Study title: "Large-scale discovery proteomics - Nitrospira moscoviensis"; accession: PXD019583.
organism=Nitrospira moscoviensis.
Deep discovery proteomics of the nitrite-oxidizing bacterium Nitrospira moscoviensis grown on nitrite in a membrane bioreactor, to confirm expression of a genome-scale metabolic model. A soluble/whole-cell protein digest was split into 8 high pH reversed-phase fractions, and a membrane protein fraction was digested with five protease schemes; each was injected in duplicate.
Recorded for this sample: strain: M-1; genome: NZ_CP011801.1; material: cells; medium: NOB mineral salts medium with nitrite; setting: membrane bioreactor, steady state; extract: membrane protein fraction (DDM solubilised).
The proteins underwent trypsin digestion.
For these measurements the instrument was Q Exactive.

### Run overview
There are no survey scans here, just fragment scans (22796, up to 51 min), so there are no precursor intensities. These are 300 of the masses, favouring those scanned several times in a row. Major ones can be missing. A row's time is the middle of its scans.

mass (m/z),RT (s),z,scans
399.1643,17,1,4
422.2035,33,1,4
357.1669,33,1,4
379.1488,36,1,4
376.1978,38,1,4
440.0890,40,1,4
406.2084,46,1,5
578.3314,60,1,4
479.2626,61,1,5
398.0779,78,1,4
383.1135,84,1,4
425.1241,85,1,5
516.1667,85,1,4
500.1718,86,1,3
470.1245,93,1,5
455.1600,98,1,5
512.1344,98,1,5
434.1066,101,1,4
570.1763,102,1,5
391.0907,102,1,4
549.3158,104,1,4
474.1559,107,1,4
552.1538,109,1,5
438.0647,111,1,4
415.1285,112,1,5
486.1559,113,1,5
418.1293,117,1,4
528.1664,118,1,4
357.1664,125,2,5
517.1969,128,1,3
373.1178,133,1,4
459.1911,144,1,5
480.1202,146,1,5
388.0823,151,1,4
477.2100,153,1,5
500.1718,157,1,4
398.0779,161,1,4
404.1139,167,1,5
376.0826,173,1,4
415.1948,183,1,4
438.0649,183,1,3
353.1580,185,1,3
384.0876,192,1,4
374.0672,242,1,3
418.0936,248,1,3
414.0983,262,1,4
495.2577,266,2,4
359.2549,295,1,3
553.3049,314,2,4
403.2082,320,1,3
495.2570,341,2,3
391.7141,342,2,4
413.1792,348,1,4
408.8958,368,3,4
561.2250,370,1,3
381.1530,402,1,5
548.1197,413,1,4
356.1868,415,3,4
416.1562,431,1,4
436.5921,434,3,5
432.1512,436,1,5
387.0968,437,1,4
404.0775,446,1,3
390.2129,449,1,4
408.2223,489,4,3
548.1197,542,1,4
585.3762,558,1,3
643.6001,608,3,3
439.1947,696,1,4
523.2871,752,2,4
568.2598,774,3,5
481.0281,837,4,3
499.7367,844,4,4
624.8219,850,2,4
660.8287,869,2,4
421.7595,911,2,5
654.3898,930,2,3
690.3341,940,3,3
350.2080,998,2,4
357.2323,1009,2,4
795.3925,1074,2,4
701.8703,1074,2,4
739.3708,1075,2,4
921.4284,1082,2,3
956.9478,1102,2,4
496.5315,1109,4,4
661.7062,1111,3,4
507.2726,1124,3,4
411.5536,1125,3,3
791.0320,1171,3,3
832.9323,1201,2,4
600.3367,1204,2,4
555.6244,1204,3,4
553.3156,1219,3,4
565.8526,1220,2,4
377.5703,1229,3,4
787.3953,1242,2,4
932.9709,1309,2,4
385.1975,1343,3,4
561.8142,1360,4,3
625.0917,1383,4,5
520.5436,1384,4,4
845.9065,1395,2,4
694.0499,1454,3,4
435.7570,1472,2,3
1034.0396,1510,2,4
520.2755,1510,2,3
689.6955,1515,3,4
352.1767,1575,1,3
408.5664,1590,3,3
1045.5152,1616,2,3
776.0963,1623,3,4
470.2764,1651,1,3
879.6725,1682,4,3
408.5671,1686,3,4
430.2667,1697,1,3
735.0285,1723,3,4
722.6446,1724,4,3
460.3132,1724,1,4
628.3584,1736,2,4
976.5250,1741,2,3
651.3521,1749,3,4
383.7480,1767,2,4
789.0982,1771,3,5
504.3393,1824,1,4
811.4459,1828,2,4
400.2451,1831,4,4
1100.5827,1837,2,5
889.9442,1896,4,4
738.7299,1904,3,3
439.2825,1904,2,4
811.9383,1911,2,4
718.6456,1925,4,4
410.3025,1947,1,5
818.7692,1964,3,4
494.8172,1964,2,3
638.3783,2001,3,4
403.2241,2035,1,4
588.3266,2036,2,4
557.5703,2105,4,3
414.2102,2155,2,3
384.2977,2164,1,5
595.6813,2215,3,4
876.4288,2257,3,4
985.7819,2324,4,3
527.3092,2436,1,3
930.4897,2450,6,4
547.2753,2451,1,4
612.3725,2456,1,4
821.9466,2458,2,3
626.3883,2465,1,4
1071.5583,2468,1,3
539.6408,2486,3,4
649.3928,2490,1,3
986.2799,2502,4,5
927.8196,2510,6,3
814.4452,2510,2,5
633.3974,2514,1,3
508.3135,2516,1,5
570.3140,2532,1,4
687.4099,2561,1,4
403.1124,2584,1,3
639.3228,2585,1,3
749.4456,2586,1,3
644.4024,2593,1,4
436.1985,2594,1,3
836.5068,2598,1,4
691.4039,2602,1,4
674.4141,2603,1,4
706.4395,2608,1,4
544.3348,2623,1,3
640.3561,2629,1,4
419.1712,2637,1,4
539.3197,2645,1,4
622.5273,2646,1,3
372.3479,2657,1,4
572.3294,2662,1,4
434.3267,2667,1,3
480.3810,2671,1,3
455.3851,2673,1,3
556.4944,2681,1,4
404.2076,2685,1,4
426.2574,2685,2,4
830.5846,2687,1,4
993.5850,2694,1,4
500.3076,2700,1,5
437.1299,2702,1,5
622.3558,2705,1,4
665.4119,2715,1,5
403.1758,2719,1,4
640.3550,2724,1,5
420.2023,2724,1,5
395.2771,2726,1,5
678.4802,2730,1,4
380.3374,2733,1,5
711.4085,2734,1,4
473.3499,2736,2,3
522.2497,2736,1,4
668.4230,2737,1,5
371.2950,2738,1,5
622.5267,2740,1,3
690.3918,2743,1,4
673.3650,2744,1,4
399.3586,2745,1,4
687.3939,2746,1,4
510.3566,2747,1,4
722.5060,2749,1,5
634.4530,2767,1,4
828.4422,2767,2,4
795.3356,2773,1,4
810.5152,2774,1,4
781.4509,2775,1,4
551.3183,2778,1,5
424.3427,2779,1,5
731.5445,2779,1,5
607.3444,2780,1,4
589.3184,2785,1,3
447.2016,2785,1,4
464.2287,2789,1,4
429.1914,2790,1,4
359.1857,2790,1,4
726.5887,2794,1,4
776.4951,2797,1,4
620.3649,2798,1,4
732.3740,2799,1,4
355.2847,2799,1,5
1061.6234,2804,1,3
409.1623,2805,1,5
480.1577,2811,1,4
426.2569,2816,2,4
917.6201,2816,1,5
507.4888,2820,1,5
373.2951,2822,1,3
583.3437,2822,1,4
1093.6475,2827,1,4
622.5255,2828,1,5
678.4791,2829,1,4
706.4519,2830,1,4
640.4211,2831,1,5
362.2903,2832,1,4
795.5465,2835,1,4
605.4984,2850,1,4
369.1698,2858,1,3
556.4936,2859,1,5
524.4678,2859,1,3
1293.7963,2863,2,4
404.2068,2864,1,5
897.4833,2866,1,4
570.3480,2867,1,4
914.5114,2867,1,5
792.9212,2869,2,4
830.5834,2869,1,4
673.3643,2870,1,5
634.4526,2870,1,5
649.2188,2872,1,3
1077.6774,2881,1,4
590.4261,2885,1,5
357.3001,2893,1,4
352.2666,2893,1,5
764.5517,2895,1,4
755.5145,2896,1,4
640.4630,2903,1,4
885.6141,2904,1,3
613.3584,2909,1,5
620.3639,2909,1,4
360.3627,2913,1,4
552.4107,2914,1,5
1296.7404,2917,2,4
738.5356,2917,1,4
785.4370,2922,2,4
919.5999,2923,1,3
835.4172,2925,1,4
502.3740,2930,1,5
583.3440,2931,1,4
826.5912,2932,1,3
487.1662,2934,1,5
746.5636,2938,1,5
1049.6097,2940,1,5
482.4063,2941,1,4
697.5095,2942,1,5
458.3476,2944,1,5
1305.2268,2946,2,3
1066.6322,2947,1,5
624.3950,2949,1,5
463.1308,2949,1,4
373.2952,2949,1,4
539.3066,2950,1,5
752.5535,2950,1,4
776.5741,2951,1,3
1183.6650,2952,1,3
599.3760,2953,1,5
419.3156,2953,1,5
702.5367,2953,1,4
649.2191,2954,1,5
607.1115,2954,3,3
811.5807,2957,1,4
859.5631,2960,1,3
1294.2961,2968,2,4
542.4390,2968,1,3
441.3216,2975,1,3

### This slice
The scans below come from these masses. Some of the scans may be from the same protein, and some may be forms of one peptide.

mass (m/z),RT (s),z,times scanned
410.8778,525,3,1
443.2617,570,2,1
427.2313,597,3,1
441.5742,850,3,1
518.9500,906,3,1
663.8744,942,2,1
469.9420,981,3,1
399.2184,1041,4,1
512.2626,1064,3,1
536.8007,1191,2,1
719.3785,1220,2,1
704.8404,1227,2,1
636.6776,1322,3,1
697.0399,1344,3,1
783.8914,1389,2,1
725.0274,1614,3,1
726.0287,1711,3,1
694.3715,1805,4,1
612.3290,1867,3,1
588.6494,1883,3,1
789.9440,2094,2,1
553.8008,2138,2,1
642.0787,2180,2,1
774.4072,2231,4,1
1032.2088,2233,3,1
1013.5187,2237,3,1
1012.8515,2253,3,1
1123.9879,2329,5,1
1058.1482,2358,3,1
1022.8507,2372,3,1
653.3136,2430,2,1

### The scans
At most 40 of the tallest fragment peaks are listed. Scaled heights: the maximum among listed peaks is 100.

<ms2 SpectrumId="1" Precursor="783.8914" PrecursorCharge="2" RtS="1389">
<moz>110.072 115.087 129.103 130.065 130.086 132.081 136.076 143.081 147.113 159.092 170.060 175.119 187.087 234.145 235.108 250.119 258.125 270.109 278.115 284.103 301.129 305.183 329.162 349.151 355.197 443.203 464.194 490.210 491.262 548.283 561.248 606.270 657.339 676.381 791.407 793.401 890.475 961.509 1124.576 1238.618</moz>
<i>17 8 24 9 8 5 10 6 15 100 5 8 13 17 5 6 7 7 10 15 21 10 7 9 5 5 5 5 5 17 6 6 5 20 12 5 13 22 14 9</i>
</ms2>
Peak assignments:
a2: 115.087
y1-18: 129.103
y1-17: 130.086
Y immonium: 136.076
b2: 143.081
y1: 147.113
W immonium: 159.092
y2: 234.145
int YA: 235.108
int NY-28: 250.119
int AW: 258.125
int NY: 278.115
int WN: 301.129
y3: 305.183
b3: 329.162
int NYA: 349.151
b4: 443.203
int WNY: 464.194
y4: 491.262
y5: 548.283
b5: 606.270
y6: 676.381
y7: 791.407
y8: 890.475
y9: 961.509
y10: 1124.576
y11: 1238.618
Peptide candidates: {"AAWNYAVDKGWASK": "99%"}

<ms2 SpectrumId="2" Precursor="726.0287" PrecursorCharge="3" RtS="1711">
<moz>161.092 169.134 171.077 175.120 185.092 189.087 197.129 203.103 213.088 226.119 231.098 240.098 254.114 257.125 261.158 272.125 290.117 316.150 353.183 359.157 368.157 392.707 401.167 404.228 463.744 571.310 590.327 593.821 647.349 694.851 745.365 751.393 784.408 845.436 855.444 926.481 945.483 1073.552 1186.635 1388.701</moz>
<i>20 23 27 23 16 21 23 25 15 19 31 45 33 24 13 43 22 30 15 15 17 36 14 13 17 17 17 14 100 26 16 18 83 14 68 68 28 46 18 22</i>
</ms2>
Peak assignments:
a2: 161.092
b2-18: 171.077
y1: 175.120
int TT-18: 185.092
b2: 189.087
int TT: 203.103
int TE-18: 213.088
int TE: 231.098
int QQ: 257.125
int LF: 261.158
b3-18: 272.125
int LSD: 316.150
int TEQ: 359.157
y8^2: 392.707
b4-18: 401.167
y4: 404.228
y10^2: 463.744
y6: 590.327
y12^2: 593.821
y7: 647.349
y14^2: 694.851
y15^2: 751.393
y8: 784.408
y9: 855.444
y10: 926.481
y11: 1073.552
y12: 1186.635
y14: 1388.701
Peptide candidates: {"STTEQQLSDLFAAHGSVASAR": "99%"}

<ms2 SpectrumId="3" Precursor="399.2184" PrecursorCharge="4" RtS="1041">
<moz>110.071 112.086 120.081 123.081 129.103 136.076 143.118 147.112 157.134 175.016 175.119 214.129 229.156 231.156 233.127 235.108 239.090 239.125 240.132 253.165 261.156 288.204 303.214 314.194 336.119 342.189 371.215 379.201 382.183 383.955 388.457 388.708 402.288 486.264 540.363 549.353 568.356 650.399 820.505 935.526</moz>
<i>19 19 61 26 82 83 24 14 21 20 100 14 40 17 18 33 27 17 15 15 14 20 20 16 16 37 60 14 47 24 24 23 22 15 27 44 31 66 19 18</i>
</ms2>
Peak assignments:
R-17 immonium: 112.086
F immonium: 120.081
Y immonium: 136.076
y1: 175.119
b2: 214.129
y2: 303.214
a3: 314.194
int YDG: 336.119
b3: 342.189
b4-17: 382.183
y3: 402.288
y4: 549.353
y5: 650.399
y7: 820.505
y8: 935.526
Peptide candidates: {"RGQGPYDGLTFVKR": "99%"}

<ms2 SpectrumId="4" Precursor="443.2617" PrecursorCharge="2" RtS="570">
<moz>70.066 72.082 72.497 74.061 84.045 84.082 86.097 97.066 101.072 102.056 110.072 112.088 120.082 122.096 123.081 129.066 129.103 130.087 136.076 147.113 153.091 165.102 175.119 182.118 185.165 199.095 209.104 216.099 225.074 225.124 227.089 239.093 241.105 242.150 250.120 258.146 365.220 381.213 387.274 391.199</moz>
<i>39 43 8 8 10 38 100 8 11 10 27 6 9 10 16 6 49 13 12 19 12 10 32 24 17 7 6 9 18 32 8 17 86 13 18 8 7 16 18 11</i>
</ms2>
Peak assignments: nothing assigned
Peptide candidates: not identified

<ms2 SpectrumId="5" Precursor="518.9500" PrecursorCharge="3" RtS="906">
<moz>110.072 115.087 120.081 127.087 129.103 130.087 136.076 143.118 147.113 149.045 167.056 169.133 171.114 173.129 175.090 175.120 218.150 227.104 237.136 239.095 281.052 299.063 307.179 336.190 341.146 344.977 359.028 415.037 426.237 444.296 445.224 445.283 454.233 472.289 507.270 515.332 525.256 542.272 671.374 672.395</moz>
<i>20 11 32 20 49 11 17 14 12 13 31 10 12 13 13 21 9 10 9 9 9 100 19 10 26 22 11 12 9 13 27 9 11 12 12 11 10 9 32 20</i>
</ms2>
Peak assignments:
y1-18: 129.103
y1-17: 130.087
y1: 147.113
a2: 175.090
y2: 218.150
y6^2: 336.190
b4: 445.224
y4: 445.283
b5: 542.272
y6: 671.374
Peptide candidates: {"AMKNPVAATPENIAK": "90%"}

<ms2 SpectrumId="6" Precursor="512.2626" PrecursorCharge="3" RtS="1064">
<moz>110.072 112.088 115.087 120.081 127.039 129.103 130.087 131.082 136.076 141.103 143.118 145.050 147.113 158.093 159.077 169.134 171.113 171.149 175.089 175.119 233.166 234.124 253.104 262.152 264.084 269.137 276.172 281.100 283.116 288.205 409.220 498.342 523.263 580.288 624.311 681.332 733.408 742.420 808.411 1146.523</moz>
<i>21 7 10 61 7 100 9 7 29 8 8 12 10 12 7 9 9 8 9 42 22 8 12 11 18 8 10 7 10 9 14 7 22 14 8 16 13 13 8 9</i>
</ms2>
Peak assignments:
R-17 immonium: 112.088
F immonium: 120.081
Y immonium: 136.076
y1-17: 158.093
y1: 175.119
a2: 233.166
y2: 262.152
y3: 409.220
y4: 523.263
y5: 624.311
y6: 681.332
y11: 1146.523
Peptide candidates: {"LFKYGSGTGTNFSR": "99%"}

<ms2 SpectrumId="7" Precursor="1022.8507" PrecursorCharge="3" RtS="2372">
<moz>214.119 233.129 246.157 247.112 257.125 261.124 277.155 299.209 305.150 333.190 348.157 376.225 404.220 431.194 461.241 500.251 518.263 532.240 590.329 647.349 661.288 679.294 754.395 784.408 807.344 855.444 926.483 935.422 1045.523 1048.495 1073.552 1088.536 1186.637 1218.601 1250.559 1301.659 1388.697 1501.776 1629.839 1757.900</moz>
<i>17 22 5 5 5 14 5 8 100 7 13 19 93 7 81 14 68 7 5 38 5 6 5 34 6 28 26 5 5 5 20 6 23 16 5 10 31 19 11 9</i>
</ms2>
Relative to scan 2, this peptide measures about 890.47 Da heavier. Shared peaks include that scan's y6, y7, y8, y9, y10, y11, y12 and y14.
Peak assignments:
int VGG: 214.119
int PY-28: 233.129
y2: 246.157
int QQ: 257.125
int PY: 261.124
a2: 277.155
b2: 305.150
y3: 333.190
int PYS: 348.157
a3: 376.225
b3: 404.220
b4: 461.241
b5-18: 500.251
b5: 518.263
y6: 590.329
y7: 647.349
int PYSTTE: 679.294
y8: 784.408
y9: 855.444
y10: 926.483
y11: 1073.552
y21^2: 1088.536
y12: 1186.637
y23^2: 1218.601
y13: 1301.659
y14: 1388.697
y15: 1501.776
y16: 1629.839
y17: 1757.900
Peptide candidates: {"(fo)-IYVGGLPYSTTEQQLSDLFAAHGSVASAR": "85%"}

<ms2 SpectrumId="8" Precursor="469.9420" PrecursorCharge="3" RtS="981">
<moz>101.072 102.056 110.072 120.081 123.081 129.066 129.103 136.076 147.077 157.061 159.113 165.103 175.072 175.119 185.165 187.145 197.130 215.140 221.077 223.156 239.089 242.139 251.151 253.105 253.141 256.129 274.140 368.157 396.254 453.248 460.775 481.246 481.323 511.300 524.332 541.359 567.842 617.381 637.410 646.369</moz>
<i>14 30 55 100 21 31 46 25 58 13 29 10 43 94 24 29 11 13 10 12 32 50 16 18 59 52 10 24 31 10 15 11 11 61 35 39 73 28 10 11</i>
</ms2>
Peak assignments:
E immonium: 102.056
H immonium: 110.072
a2: 147.077
b2-18: 157.061
b2: 175.072
y1: 175.119
int LT-28: 187.145
int LT-18: 197.130
int LT: 215.140
int HL-28: 223.156
int HL: 251.151
b3-18: 256.129
b3: 274.140
int TEH: 368.157
y6^2: 396.254
y7^2: 460.775
int LTEH: 481.246
y8^2: 511.300
y4-17: 524.332
y4: 541.359
y9^2: 567.842
y10^2: 617.381
y5-17: 637.410
Peptide candidates: {"SSVLTEHLPIRR": "99%"}

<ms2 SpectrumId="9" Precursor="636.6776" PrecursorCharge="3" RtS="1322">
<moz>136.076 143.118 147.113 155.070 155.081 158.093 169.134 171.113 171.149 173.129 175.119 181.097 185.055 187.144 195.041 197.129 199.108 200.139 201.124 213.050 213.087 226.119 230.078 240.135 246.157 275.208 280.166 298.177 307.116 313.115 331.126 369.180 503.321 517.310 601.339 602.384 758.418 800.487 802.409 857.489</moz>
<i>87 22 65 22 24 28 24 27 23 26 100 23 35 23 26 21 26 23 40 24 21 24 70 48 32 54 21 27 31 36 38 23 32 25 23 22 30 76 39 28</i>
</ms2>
Peak assignments:
y1: 147.113
b2-17: 213.050
b2: 230.078
y2: 275.208
int PTV-18: 280.166
int PTV: 298.177
b3-18: 313.115
b3: 331.126
y4: 503.321
y5: 602.384
y7: 800.487
Peptide candidates: {"DNTIKLFEM(ox)PTVVEKK": "90%"}

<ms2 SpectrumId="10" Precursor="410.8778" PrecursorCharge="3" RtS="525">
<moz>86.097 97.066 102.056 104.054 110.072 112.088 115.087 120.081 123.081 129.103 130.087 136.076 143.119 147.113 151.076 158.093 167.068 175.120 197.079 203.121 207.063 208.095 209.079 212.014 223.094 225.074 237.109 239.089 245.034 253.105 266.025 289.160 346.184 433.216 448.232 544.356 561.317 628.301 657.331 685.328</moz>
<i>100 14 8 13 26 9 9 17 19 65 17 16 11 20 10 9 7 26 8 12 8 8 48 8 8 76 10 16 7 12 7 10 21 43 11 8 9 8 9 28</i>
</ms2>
Peak assignments:
L/I immonium: 86.097
E immonium: 102.056
R-17 immonium: 112.088
y1-17: 158.093
y1: 175.120
y3: 289.160
y4: 346.184
y5: 433.216
b6: 628.301
a7: 657.331
b7: 685.328
Peptide candidates: {"LRGDGEGLSGGGR": "99%"}

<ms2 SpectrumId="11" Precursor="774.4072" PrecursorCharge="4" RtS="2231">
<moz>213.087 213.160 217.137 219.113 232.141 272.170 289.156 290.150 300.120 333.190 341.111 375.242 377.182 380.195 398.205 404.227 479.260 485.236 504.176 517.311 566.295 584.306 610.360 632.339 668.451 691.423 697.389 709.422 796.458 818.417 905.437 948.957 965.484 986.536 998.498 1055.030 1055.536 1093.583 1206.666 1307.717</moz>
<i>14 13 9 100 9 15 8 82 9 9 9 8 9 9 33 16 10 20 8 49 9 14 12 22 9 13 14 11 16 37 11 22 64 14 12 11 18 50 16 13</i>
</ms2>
Peak assignments:
int PD: 213.087
int VL: 213.160
b2: 219.113
y2: 232.141
b3: 290.150
int SPD: 300.120
y3: 333.190
int PDGK: 398.205
y4: 404.227
y12^3: 479.260
y5: 517.311
int PDGKVL: 610.360
y6: 632.339
y7: 818.417
y16^2: 905.437
y17^2: 948.957
y8: 965.484
b10: 986.536
y18^2: 998.498
y19^2: 1055.030
y19^2 M+1: 1055.536
y9: 1093.583
y10: 1206.666
y11: 1307.717
Peptide candidates: {"AFAISPDGKVLVSGSDDQTIKFWDLATGR": "99%"}

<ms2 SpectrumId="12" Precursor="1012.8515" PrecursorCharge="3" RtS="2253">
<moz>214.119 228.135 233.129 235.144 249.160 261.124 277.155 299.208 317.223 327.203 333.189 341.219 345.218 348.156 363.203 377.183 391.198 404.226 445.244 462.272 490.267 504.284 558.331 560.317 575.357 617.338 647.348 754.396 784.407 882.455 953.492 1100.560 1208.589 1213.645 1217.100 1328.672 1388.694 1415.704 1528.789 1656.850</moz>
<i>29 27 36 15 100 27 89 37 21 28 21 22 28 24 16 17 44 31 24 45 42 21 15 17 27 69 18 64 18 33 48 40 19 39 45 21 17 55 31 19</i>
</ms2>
Peak assignments:
int VGG: 214.119
int GGL: 228.135
int PY-28: 233.129
a2: 249.160
int PY: 261.124
b2: 277.155
int VGGL: 327.203
y3: 333.189
int PYS: 348.156
int YVGG: 377.183
y4: 404.226
a5: 462.272
b5: 490.267
y6: 560.317
y7: 617.338
y8: 754.396
y9: 882.455
y10: 953.492
y11: 1100.560
y23-17^2: 1208.589
y12: 1213.645
y23^2: 1217.100
y13: 1328.672
y14: 1415.704
y15: 1528.789
y16: 1656.850
Peptide candidates: {"IYVGGLPYSATEQQLSDLFAQHGGVASAR isolated at M+1": "99%"}

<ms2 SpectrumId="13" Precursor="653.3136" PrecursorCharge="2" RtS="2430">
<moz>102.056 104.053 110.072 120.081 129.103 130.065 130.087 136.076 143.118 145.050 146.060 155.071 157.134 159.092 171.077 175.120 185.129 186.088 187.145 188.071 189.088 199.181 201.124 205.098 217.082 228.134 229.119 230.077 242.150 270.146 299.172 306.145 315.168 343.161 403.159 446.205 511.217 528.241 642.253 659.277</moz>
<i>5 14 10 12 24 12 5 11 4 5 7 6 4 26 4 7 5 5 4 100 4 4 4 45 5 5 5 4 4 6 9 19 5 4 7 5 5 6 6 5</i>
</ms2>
Peak assignments: nothing assigned
Peptide candidates: unassigned

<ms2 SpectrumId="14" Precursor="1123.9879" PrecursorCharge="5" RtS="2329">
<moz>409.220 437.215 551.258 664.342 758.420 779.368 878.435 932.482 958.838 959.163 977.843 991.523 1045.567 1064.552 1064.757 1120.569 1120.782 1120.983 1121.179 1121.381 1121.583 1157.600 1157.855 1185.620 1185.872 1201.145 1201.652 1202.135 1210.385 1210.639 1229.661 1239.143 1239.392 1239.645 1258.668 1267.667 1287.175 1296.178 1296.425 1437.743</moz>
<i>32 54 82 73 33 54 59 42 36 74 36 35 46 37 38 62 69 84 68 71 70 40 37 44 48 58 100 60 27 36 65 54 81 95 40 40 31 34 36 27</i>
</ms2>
Peak assignments: nothing assigned
Peptide candidates: unidentified

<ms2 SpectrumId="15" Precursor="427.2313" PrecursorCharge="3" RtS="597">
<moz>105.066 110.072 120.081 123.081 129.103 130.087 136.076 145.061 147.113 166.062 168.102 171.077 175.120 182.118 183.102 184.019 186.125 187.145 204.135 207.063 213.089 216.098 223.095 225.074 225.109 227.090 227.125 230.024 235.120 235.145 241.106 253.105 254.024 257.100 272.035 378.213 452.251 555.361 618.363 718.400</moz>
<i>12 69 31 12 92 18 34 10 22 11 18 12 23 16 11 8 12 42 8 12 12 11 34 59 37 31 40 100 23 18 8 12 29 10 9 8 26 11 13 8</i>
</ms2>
Peak assignments: nothing assigned
Peptide candidates: unknown

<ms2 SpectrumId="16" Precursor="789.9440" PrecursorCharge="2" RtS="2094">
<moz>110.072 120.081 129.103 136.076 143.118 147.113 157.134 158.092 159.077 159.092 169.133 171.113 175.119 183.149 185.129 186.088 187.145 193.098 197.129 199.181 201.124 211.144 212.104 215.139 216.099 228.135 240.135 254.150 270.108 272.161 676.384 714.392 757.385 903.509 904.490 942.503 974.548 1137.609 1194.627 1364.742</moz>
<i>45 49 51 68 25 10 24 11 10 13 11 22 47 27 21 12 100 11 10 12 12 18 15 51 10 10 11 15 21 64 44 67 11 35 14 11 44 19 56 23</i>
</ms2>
Peak assignments:
Y immonium: 136.076
int LG-28: 143.118
y1-17: 158.092
int GT: 159.077
int LG: 171.113
y1: 175.119
int AN: 186.088
a2: 187.145
b2-18: 197.129
int TV: 201.124
b2: 215.139
int NL: 228.135
b3-18: 254.150
b3: 272.161
y6: 676.384
b10-18: 942.503
y9: 974.548
y10: 1137.609
y11: 1194.627
y13: 1364.742
Peptide candidates: {"TLGLGYANLGTVLMR": "90%"}

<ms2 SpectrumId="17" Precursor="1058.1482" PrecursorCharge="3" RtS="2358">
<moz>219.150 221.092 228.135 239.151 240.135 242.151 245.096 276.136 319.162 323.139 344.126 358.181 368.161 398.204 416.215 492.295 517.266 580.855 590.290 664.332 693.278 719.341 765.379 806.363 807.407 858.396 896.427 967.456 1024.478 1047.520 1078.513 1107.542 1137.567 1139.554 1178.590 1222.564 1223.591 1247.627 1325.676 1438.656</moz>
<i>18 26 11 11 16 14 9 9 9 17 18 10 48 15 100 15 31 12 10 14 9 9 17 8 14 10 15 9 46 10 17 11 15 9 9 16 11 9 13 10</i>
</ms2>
Peak assignments:
b2: 221.092
int IGA: 242.151
int FQ: 276.136
y3: 319.162
int PMD: 344.126
b3: 368.161
y4-18: 398.204
y4: 416.215
y5: 517.266
y6: 664.332
y7: 765.379
y8: 896.427
y9: 967.456
y10: 1024.478
y11: 1137.567
y22-18^2: 1222.564
Peptide candidates: {"GYFVEDDGGFQKPMDYWIGAMTFTPDGK": "90%"}

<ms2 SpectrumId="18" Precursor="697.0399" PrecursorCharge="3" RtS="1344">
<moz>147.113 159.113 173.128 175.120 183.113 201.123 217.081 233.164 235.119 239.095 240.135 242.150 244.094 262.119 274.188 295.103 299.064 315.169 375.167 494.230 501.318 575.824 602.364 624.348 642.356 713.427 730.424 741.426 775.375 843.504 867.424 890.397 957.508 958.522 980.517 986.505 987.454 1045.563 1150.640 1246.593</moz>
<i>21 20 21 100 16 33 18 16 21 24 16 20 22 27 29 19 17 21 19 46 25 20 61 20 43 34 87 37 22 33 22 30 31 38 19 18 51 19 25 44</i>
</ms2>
Peak assignments:
int TV-28: 173.128
y1: 175.120
int TV-18: 183.113
int TV: 201.123
int TD: 217.081
int IQ: 242.150
y2: 274.188
y4: 501.318
y5: 602.364
b6-18: 624.348
b6: 642.356
a7: 713.427
y6: 730.424
b7: 741.426
y7: 843.504
b9: 957.508
y8: 958.522
y18-18^2: 986.505
y9: 1045.563
b12: 1246.593
Peptide candidates: {"VRDLGTVTDSSDIQTNIVR": "99%"}

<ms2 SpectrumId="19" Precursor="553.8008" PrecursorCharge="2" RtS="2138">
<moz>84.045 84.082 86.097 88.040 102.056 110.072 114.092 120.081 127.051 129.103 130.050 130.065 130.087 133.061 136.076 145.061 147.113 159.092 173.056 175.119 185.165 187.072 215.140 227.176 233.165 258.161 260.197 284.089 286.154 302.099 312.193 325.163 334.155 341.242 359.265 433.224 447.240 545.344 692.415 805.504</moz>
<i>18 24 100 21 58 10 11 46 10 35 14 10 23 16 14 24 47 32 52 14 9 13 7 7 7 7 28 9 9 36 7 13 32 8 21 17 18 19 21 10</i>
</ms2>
Peak assignments:
E-18 immonium: 84.045
K-17 immonium: 84.082
L/I immonium: 86.097
a1: 88.040
E immonium: 102.056
F immonium: 120.081
y1-18: 129.103
y1-17: 130.087
a2: 145.061
y1: 147.113
W immonium: 159.092
b2: 173.056
int GE: 187.072
int WV-28: 258.161
y2: 260.197
b3-18: 284.089
int WV: 286.154
b3: 302.099
int FW: 334.155
y3: 359.265
int FWV: 433.224
int LFW: 447.240
y4: 545.344
y5: 692.415
y6: 805.504
Peptide candidates: {"DGELFWVIK": "90%", "DGEIFWVIK": "5%"}

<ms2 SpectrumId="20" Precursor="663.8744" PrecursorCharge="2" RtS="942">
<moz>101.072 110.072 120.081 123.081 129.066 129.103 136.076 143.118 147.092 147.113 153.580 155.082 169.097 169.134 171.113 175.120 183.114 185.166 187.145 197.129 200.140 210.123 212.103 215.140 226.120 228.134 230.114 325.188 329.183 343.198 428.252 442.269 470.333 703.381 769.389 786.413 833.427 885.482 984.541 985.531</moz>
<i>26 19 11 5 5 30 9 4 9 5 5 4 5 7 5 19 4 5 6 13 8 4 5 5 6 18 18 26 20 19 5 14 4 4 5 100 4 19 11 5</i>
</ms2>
Peak assignments:
Q immonium: 101.072
int VA-28: 143.118
int VA: 171.113
y1: 175.120
a2: 187.145
b2-18: 197.129
int QV-28: 200.140
int TQ-18: 212.103
b2: 215.140
int QV: 228.134
int TQ: 230.114
b3-18: 325.188
int TQV: 329.183
b3: 343.198
int TQVV: 428.252
b4: 442.269
y7-17: 769.389
y7: 786.413
y8: 885.482
Peptide candidates: {"ITQVVPVASQER": "90%"}

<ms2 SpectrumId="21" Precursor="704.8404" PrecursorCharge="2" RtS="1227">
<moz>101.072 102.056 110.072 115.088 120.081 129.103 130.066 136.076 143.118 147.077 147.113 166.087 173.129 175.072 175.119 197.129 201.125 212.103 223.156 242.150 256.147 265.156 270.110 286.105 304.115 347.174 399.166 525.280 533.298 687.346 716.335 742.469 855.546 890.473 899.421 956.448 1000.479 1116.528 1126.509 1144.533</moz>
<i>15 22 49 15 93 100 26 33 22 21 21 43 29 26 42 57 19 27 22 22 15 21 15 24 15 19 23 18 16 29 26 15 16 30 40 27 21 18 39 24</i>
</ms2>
Peak assignments:
E immonium: 102.056
F immonium: 120.081
a2: 147.077
y1: 166.087
b2: 175.072
y2: 265.156
int PDG: 270.110
b3-18: 286.105
b3: 304.115
b6: 687.346
b8: 899.421
b9: 956.448
a11: 1116.528
b11-18: 1126.509
b11: 1144.533
Peptide candidates: {"SSEIRNPDGSTVF": "99%"}

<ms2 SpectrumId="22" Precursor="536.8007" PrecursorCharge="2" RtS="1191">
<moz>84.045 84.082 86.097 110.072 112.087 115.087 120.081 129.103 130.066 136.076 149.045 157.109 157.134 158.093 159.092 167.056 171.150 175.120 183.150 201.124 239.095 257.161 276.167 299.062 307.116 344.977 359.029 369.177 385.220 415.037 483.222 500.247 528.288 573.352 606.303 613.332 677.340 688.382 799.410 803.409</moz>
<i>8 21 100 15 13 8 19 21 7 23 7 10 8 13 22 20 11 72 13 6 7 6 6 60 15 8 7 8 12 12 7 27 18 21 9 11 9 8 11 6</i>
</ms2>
Peak assignments:
E-18 immonium: 84.045
L/I immonium: 86.097
R-17 immonium: 112.087
y1-18: 157.109
y1-17: 158.093
y1: 175.120
b3: 385.220
b4-17: 483.222
b4: 500.247
prec-17^2: 528.288
y4: 573.352
b5: 613.332
y5: 688.382
Peptide candidates: {"DRLDLRER": "50%"}

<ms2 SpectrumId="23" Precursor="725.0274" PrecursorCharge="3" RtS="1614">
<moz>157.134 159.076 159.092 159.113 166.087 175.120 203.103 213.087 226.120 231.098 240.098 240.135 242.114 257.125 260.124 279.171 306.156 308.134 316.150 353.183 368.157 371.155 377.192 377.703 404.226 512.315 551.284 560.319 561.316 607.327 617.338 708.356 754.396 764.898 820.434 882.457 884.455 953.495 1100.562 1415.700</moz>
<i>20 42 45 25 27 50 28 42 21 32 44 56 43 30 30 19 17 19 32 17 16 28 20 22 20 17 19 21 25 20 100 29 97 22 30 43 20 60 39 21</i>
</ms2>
Peak assignments:
b2: 159.076
y1: 175.120
int TE-28: 203.103
int TE-18: 213.087
int TE: 231.098
b3-18: 242.114
int QQ: 257.125
b3: 260.124
int LSD: 316.150
b4-18: 371.155
y8^2: 377.703
y4: 404.226
y6: 560.319
y12^2: 607.327
y7: 617.338
y14^2: 708.356
y8: 754.396
y15^2: 764.898
y9: 882.457
y10: 953.495
y11: 1100.562
y14: 1415.700
Peptide candidates: {"SATEQQLSDLFAQHGGVASAR": "99%"}

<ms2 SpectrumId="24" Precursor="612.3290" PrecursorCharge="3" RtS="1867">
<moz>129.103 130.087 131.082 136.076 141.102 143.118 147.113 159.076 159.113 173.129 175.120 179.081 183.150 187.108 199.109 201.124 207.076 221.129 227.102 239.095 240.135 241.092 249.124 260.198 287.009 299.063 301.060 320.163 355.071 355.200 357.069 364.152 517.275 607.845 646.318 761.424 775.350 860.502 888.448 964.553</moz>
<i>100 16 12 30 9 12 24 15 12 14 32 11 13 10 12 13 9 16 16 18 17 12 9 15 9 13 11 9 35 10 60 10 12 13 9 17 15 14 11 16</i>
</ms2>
Peak assignments:
y1-18: 129.103
y1-17: 130.087
a2: 131.082
y1: 147.113
b2: 159.076
b3-18: 240.135
y2: 260.198
int PEK: 355.200
int TFD: 364.152
y11^2: 607.845
y7: 761.424
Peptide candidates: {"ASVTFDPEKVGMEALIK": "90%"}

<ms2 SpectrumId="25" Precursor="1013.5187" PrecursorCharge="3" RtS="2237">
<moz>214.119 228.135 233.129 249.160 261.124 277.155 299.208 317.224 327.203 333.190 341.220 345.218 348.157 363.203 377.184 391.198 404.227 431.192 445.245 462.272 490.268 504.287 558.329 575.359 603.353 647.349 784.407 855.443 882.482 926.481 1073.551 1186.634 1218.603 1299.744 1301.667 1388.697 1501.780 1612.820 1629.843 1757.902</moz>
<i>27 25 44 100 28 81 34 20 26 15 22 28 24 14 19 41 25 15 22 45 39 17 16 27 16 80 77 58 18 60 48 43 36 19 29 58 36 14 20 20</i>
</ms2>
Compared with scan 7, the neutral mass is about 28.00 Da lighter. Recurring here: scan 7's y11, y12, y13, y14, y15, y16, y17 and y23^2. Shifted by that mass: that scan's b2 to 277.155, b5 to 490.268.
Peak assignments:
int VGG: 214.119
int GGL: 228.135
int PY-28: 233.129
a2: 249.160
int PY: 261.124
b2: 277.155
int VGGL: 327.203
y3: 333.190
int PYS: 348.157
int YVGG: 377.184
y4: 404.227
a5: 462.272
b5: 490.268
a6: 575.359
b6: 603.353
y7: 647.349
y8: 784.407
y9: 855.443
y10: 926.481
y11: 1073.551
y12: 1186.634
y23^2: 1218.603
y13: 1301.667
y14: 1388.697
y15: 1501.780
y16-17: 1612.820
y16: 1629.843
y17: 1757.902
Peptide candidates: {"IYVGGLPYSTTEQQLSDLFAAHGSVASAR": "99%"}

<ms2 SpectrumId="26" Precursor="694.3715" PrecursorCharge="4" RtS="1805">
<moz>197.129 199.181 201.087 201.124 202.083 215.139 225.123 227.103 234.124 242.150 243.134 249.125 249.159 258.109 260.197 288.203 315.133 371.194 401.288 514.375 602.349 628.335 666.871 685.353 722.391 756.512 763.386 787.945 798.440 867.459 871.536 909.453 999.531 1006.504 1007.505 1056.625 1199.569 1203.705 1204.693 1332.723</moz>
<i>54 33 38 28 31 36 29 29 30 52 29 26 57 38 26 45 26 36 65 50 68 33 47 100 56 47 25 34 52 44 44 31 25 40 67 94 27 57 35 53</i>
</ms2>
Peak assignments:
int EA: 201.087
int LS: 201.124
int SN: 202.083
int LE-28: 215.139
int LE-18: 225.123
int LQ: 242.150
int LE: 243.134
int QE: 258.109
y2: 288.203
int NAE: 315.133
int ELQ: 371.194
y3: 401.288
y4: 514.375
y10^2: 602.349
b6: 628.335
y11^2: 666.871
b7: 685.353
y12-17^2: 722.391
y6: 756.512
b8: 798.440
b9-18: 867.459
y7: 871.536
y9: 1056.625
y10: 1203.705
y11: 1332.723
Peptide candidates: {"KALEAN(deam)GLSNAELQEFGQDNKLLIR isolated at M+2": "90%"}

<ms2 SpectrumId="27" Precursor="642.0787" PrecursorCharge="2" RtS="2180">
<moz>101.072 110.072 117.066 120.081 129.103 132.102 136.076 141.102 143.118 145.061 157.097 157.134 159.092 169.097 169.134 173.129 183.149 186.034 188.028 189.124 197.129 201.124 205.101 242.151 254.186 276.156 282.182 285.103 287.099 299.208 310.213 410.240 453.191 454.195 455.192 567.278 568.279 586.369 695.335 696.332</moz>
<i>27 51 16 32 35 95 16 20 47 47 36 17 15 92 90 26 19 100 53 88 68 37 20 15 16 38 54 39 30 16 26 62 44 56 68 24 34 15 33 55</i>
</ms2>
Peak assignments: nothing assigned
Peptide candidates: unidentified

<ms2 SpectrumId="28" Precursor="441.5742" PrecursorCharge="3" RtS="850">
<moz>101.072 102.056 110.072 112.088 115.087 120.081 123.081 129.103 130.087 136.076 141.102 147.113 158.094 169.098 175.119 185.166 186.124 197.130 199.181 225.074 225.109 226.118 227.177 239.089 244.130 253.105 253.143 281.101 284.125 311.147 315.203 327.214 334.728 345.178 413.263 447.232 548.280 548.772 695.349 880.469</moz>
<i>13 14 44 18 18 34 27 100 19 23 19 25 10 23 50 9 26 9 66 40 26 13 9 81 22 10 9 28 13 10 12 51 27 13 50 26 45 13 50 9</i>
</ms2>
Peak assignments:
Q immonium: 101.072
R-17 immonium: 112.088
F immonium: 120.081
y1-17: 158.094
y1: 175.119
a2: 199.181
b2: 227.177
y4: 447.232
y5: 548.280
y9^2: 548.772
y6: 695.349
y7: 880.469
Peptide candidates: {"IITDK(cam)FTGQSR": "70%"}

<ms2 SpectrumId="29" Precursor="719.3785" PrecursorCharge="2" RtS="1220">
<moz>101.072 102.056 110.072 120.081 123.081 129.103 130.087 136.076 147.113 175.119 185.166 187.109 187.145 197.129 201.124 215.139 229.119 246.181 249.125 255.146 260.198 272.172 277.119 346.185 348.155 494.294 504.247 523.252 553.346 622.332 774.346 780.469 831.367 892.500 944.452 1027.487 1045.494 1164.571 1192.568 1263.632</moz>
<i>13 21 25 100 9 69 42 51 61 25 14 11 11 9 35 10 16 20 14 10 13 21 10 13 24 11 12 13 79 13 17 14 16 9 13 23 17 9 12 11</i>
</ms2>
Relative to scan 3, the neutral mass is about 156.10 Da lighter. Moved by the same mass: scan 3's y2 to 147.113 (y1 here), y3 to 246.181 (y2 here), y5 to 494.294 (y4 here).
Peak assignments:
Q immonium: 101.072
F immonium: 120.081
y1-18: 129.103
y1-17: 130.087
Y immonium: 136.076
y1: 147.113
int LT-28: 187.145
int LT-18: 197.129
int LT: 215.139
y2: 246.181
y4: 494.294
b10^2: 523.252
b7: 774.346
b8: 831.367
b9: 944.452
b10-18: 1027.487
b10: 1045.494
a11: 1164.571
b11: 1192.568
y12-18: 1263.632
Peptide candidates: {"RGQGPYDGLTFVK": "99%"}

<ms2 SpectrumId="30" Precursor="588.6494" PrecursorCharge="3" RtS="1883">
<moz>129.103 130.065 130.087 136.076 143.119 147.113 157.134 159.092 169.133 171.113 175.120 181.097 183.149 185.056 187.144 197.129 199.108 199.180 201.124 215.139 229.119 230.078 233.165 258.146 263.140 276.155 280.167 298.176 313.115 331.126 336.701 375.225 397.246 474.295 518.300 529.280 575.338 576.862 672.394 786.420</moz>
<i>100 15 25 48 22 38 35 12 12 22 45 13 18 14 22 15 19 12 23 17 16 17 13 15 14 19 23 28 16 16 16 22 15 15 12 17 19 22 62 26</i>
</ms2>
Against scan 9, the neutral mass is about 144.08 Da lighter. Recurring here: that scan's b2, b3 and y1.
Peak assignments:
y1-18: 129.103
y1-17: 130.087
y1: 147.113
b2: 230.078
y2-18: 258.146
y2: 276.155
int PTV-18: 280.167
int PTV: 298.176
b3-18: 313.115
b3: 331.126
y6^2: 336.701
y3: 375.225
int PTVV: 397.246
y4: 474.295
int KLFE: 518.300
y5: 575.338
y6: 672.394
Peptide candidates: {"DNTIKLFEMPTVVEK": "99%"}

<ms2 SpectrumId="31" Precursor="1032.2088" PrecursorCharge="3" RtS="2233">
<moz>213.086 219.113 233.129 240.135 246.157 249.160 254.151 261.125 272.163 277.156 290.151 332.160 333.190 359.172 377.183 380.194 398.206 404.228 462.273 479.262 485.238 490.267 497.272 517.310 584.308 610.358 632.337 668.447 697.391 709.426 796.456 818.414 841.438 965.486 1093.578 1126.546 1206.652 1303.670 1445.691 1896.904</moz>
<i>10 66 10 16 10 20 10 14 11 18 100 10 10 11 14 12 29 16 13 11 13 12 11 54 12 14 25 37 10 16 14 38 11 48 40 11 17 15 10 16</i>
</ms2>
Same neutral mass as scan 11, in a different charge state and at about the same time. The peaks in common include scan 11's y3, y4, y5, y6, y7, y8, y9 and y10.
Peak assignments:
int PD: 213.086
b2: 219.113
int AIS-18: 254.151
int AIS: 272.163
b3: 290.151
y3: 333.190
int PDGK: 398.206
y4: 404.228
a5: 462.273
b5: 490.267
int PDGKV: 497.272
y5: 517.310
int PDGKVL: 610.358
y6: 632.337
y7: 818.414
y8: 965.486
y9: 1093.578
y10: 1206.652
y17: 1896.904
Peptide candidates: {"AFAISPDGKVLVSGSDDQTIKFWDLATGR": "85%"}

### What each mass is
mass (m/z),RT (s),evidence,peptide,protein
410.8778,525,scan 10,LRGDGEGLSGGGR,nrdJ
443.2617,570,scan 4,not assigned,-
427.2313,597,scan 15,not assigned,-
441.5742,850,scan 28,IITDK(cam)FTGQSR (uncertain),"rbpA, if the peptide is right"
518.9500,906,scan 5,AMKNPVAATPENIAK,Putative Monoheme cytochrome c (A0A0K2GHH6)
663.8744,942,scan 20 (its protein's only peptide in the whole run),ITQVVPVASQER,nuoM (rests on one peptide)
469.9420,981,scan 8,SSVLTEHLPIRR,nrdJ
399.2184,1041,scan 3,RGQGPYDGLTFVKR,nrdJ
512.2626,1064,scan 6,LFKYGSGTGTNFSR,nrdJ
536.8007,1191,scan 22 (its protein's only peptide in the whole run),DRLDLRER (only a guess),"fhs, if the peptide is right (rests on one peptide)"
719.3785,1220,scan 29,RGQGPYDGLTFVK,nrdJ
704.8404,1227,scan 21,SSEIRNPDGSTVF,nrdJ
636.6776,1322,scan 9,DNTIKLFEM(ox)PTVVEKK,Uncharacterized protein (A0A0K2GGD6)
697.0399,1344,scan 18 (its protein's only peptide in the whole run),VRDLGTVTDSSDIQTNIVR,acrB (rests on one peptide)
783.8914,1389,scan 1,AAWNYAVDKGWASK,forC
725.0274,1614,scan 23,SATEQQLSDLFAQHGGVASAR,a variant or close relative of rbpA
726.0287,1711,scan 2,STTEQQLSDLFAAHGSVASAR,rbpA
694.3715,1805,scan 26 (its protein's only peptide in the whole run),KALEAN(deam)GLSNAELQEFGQDNKLLIR isolated at M+2,secF (rests on one peptide)
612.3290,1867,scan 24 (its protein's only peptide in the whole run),ASVTFDPEKVGMEALIK,merP (rests on one peptide)
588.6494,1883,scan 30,DNTIKLFEMPTVVEK,Uncharacterized protein (A0A0K2GGD6)
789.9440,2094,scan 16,TLGLGYANLGTVLMR,nrdJ
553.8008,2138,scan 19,DGELFWVIK,Putative Monoheme cytochrome c (A0A0K2GHH6)
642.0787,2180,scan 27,not assigned,-
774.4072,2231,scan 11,AFAISPDGKVLVSGSDDQTIKFWDLATGR,Uncharacterized protein (A0A0K2GGD6)
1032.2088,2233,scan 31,AFAISPDGKVLVSGSDDQTIKFWDLATGR,Uncharacterized protein (A0A0K2GGD6)
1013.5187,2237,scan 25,IYVGGLPYSTTEQQLSDLFAAHGSVASAR,rbpA
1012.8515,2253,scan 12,IYVGGLPYSATEQQLSDLFAQHGGVASAR isolated at M+1,a variant or close relative of rbpA
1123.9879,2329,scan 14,not assigned,-
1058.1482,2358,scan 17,GYFVEDDGGFQKPMDYWIGAMTFTPDGK,Uncharacterized protein (A0A0K2GGD6)
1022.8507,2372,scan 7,(fo)-IYVGGLPYSTTEQQLSDLFAAHGSVASAR,rbpA
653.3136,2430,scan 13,not assigned,-

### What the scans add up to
- Scans 2, 7, 12, 23 and 25: 4 peptides of Putative RNA-binding protein RbpA (rbpA, A0A0K2GGK5) or of its close relatives. Scan 28 may belong here too.
- Scans 3, 6, 8, 10, 16, 21 and 29: 7 peptides of Vitamin B12-dependent ribonucleotide reductase (nrdJ, A0A0K2GCN6). These scans cover residues 10-36, 208-234, 529-543 and 1094-1105 of its 1176 residues.
- Scans 5 and 19: 2 peptides of Putative Monoheme cytochrome c (NITMOv2_3685, A0A0K2GHH6). These scans cover residues 44-58 and 105-113 of its 149 residues.
- Scans 9, 11, 17, 30 and 31: 4 peptides of Uncharacterized protein (NITMOv2_3628, A0A0K2GGD6). These scans cover residues 233-260, 268-283 and 294-322 of its 366 residues.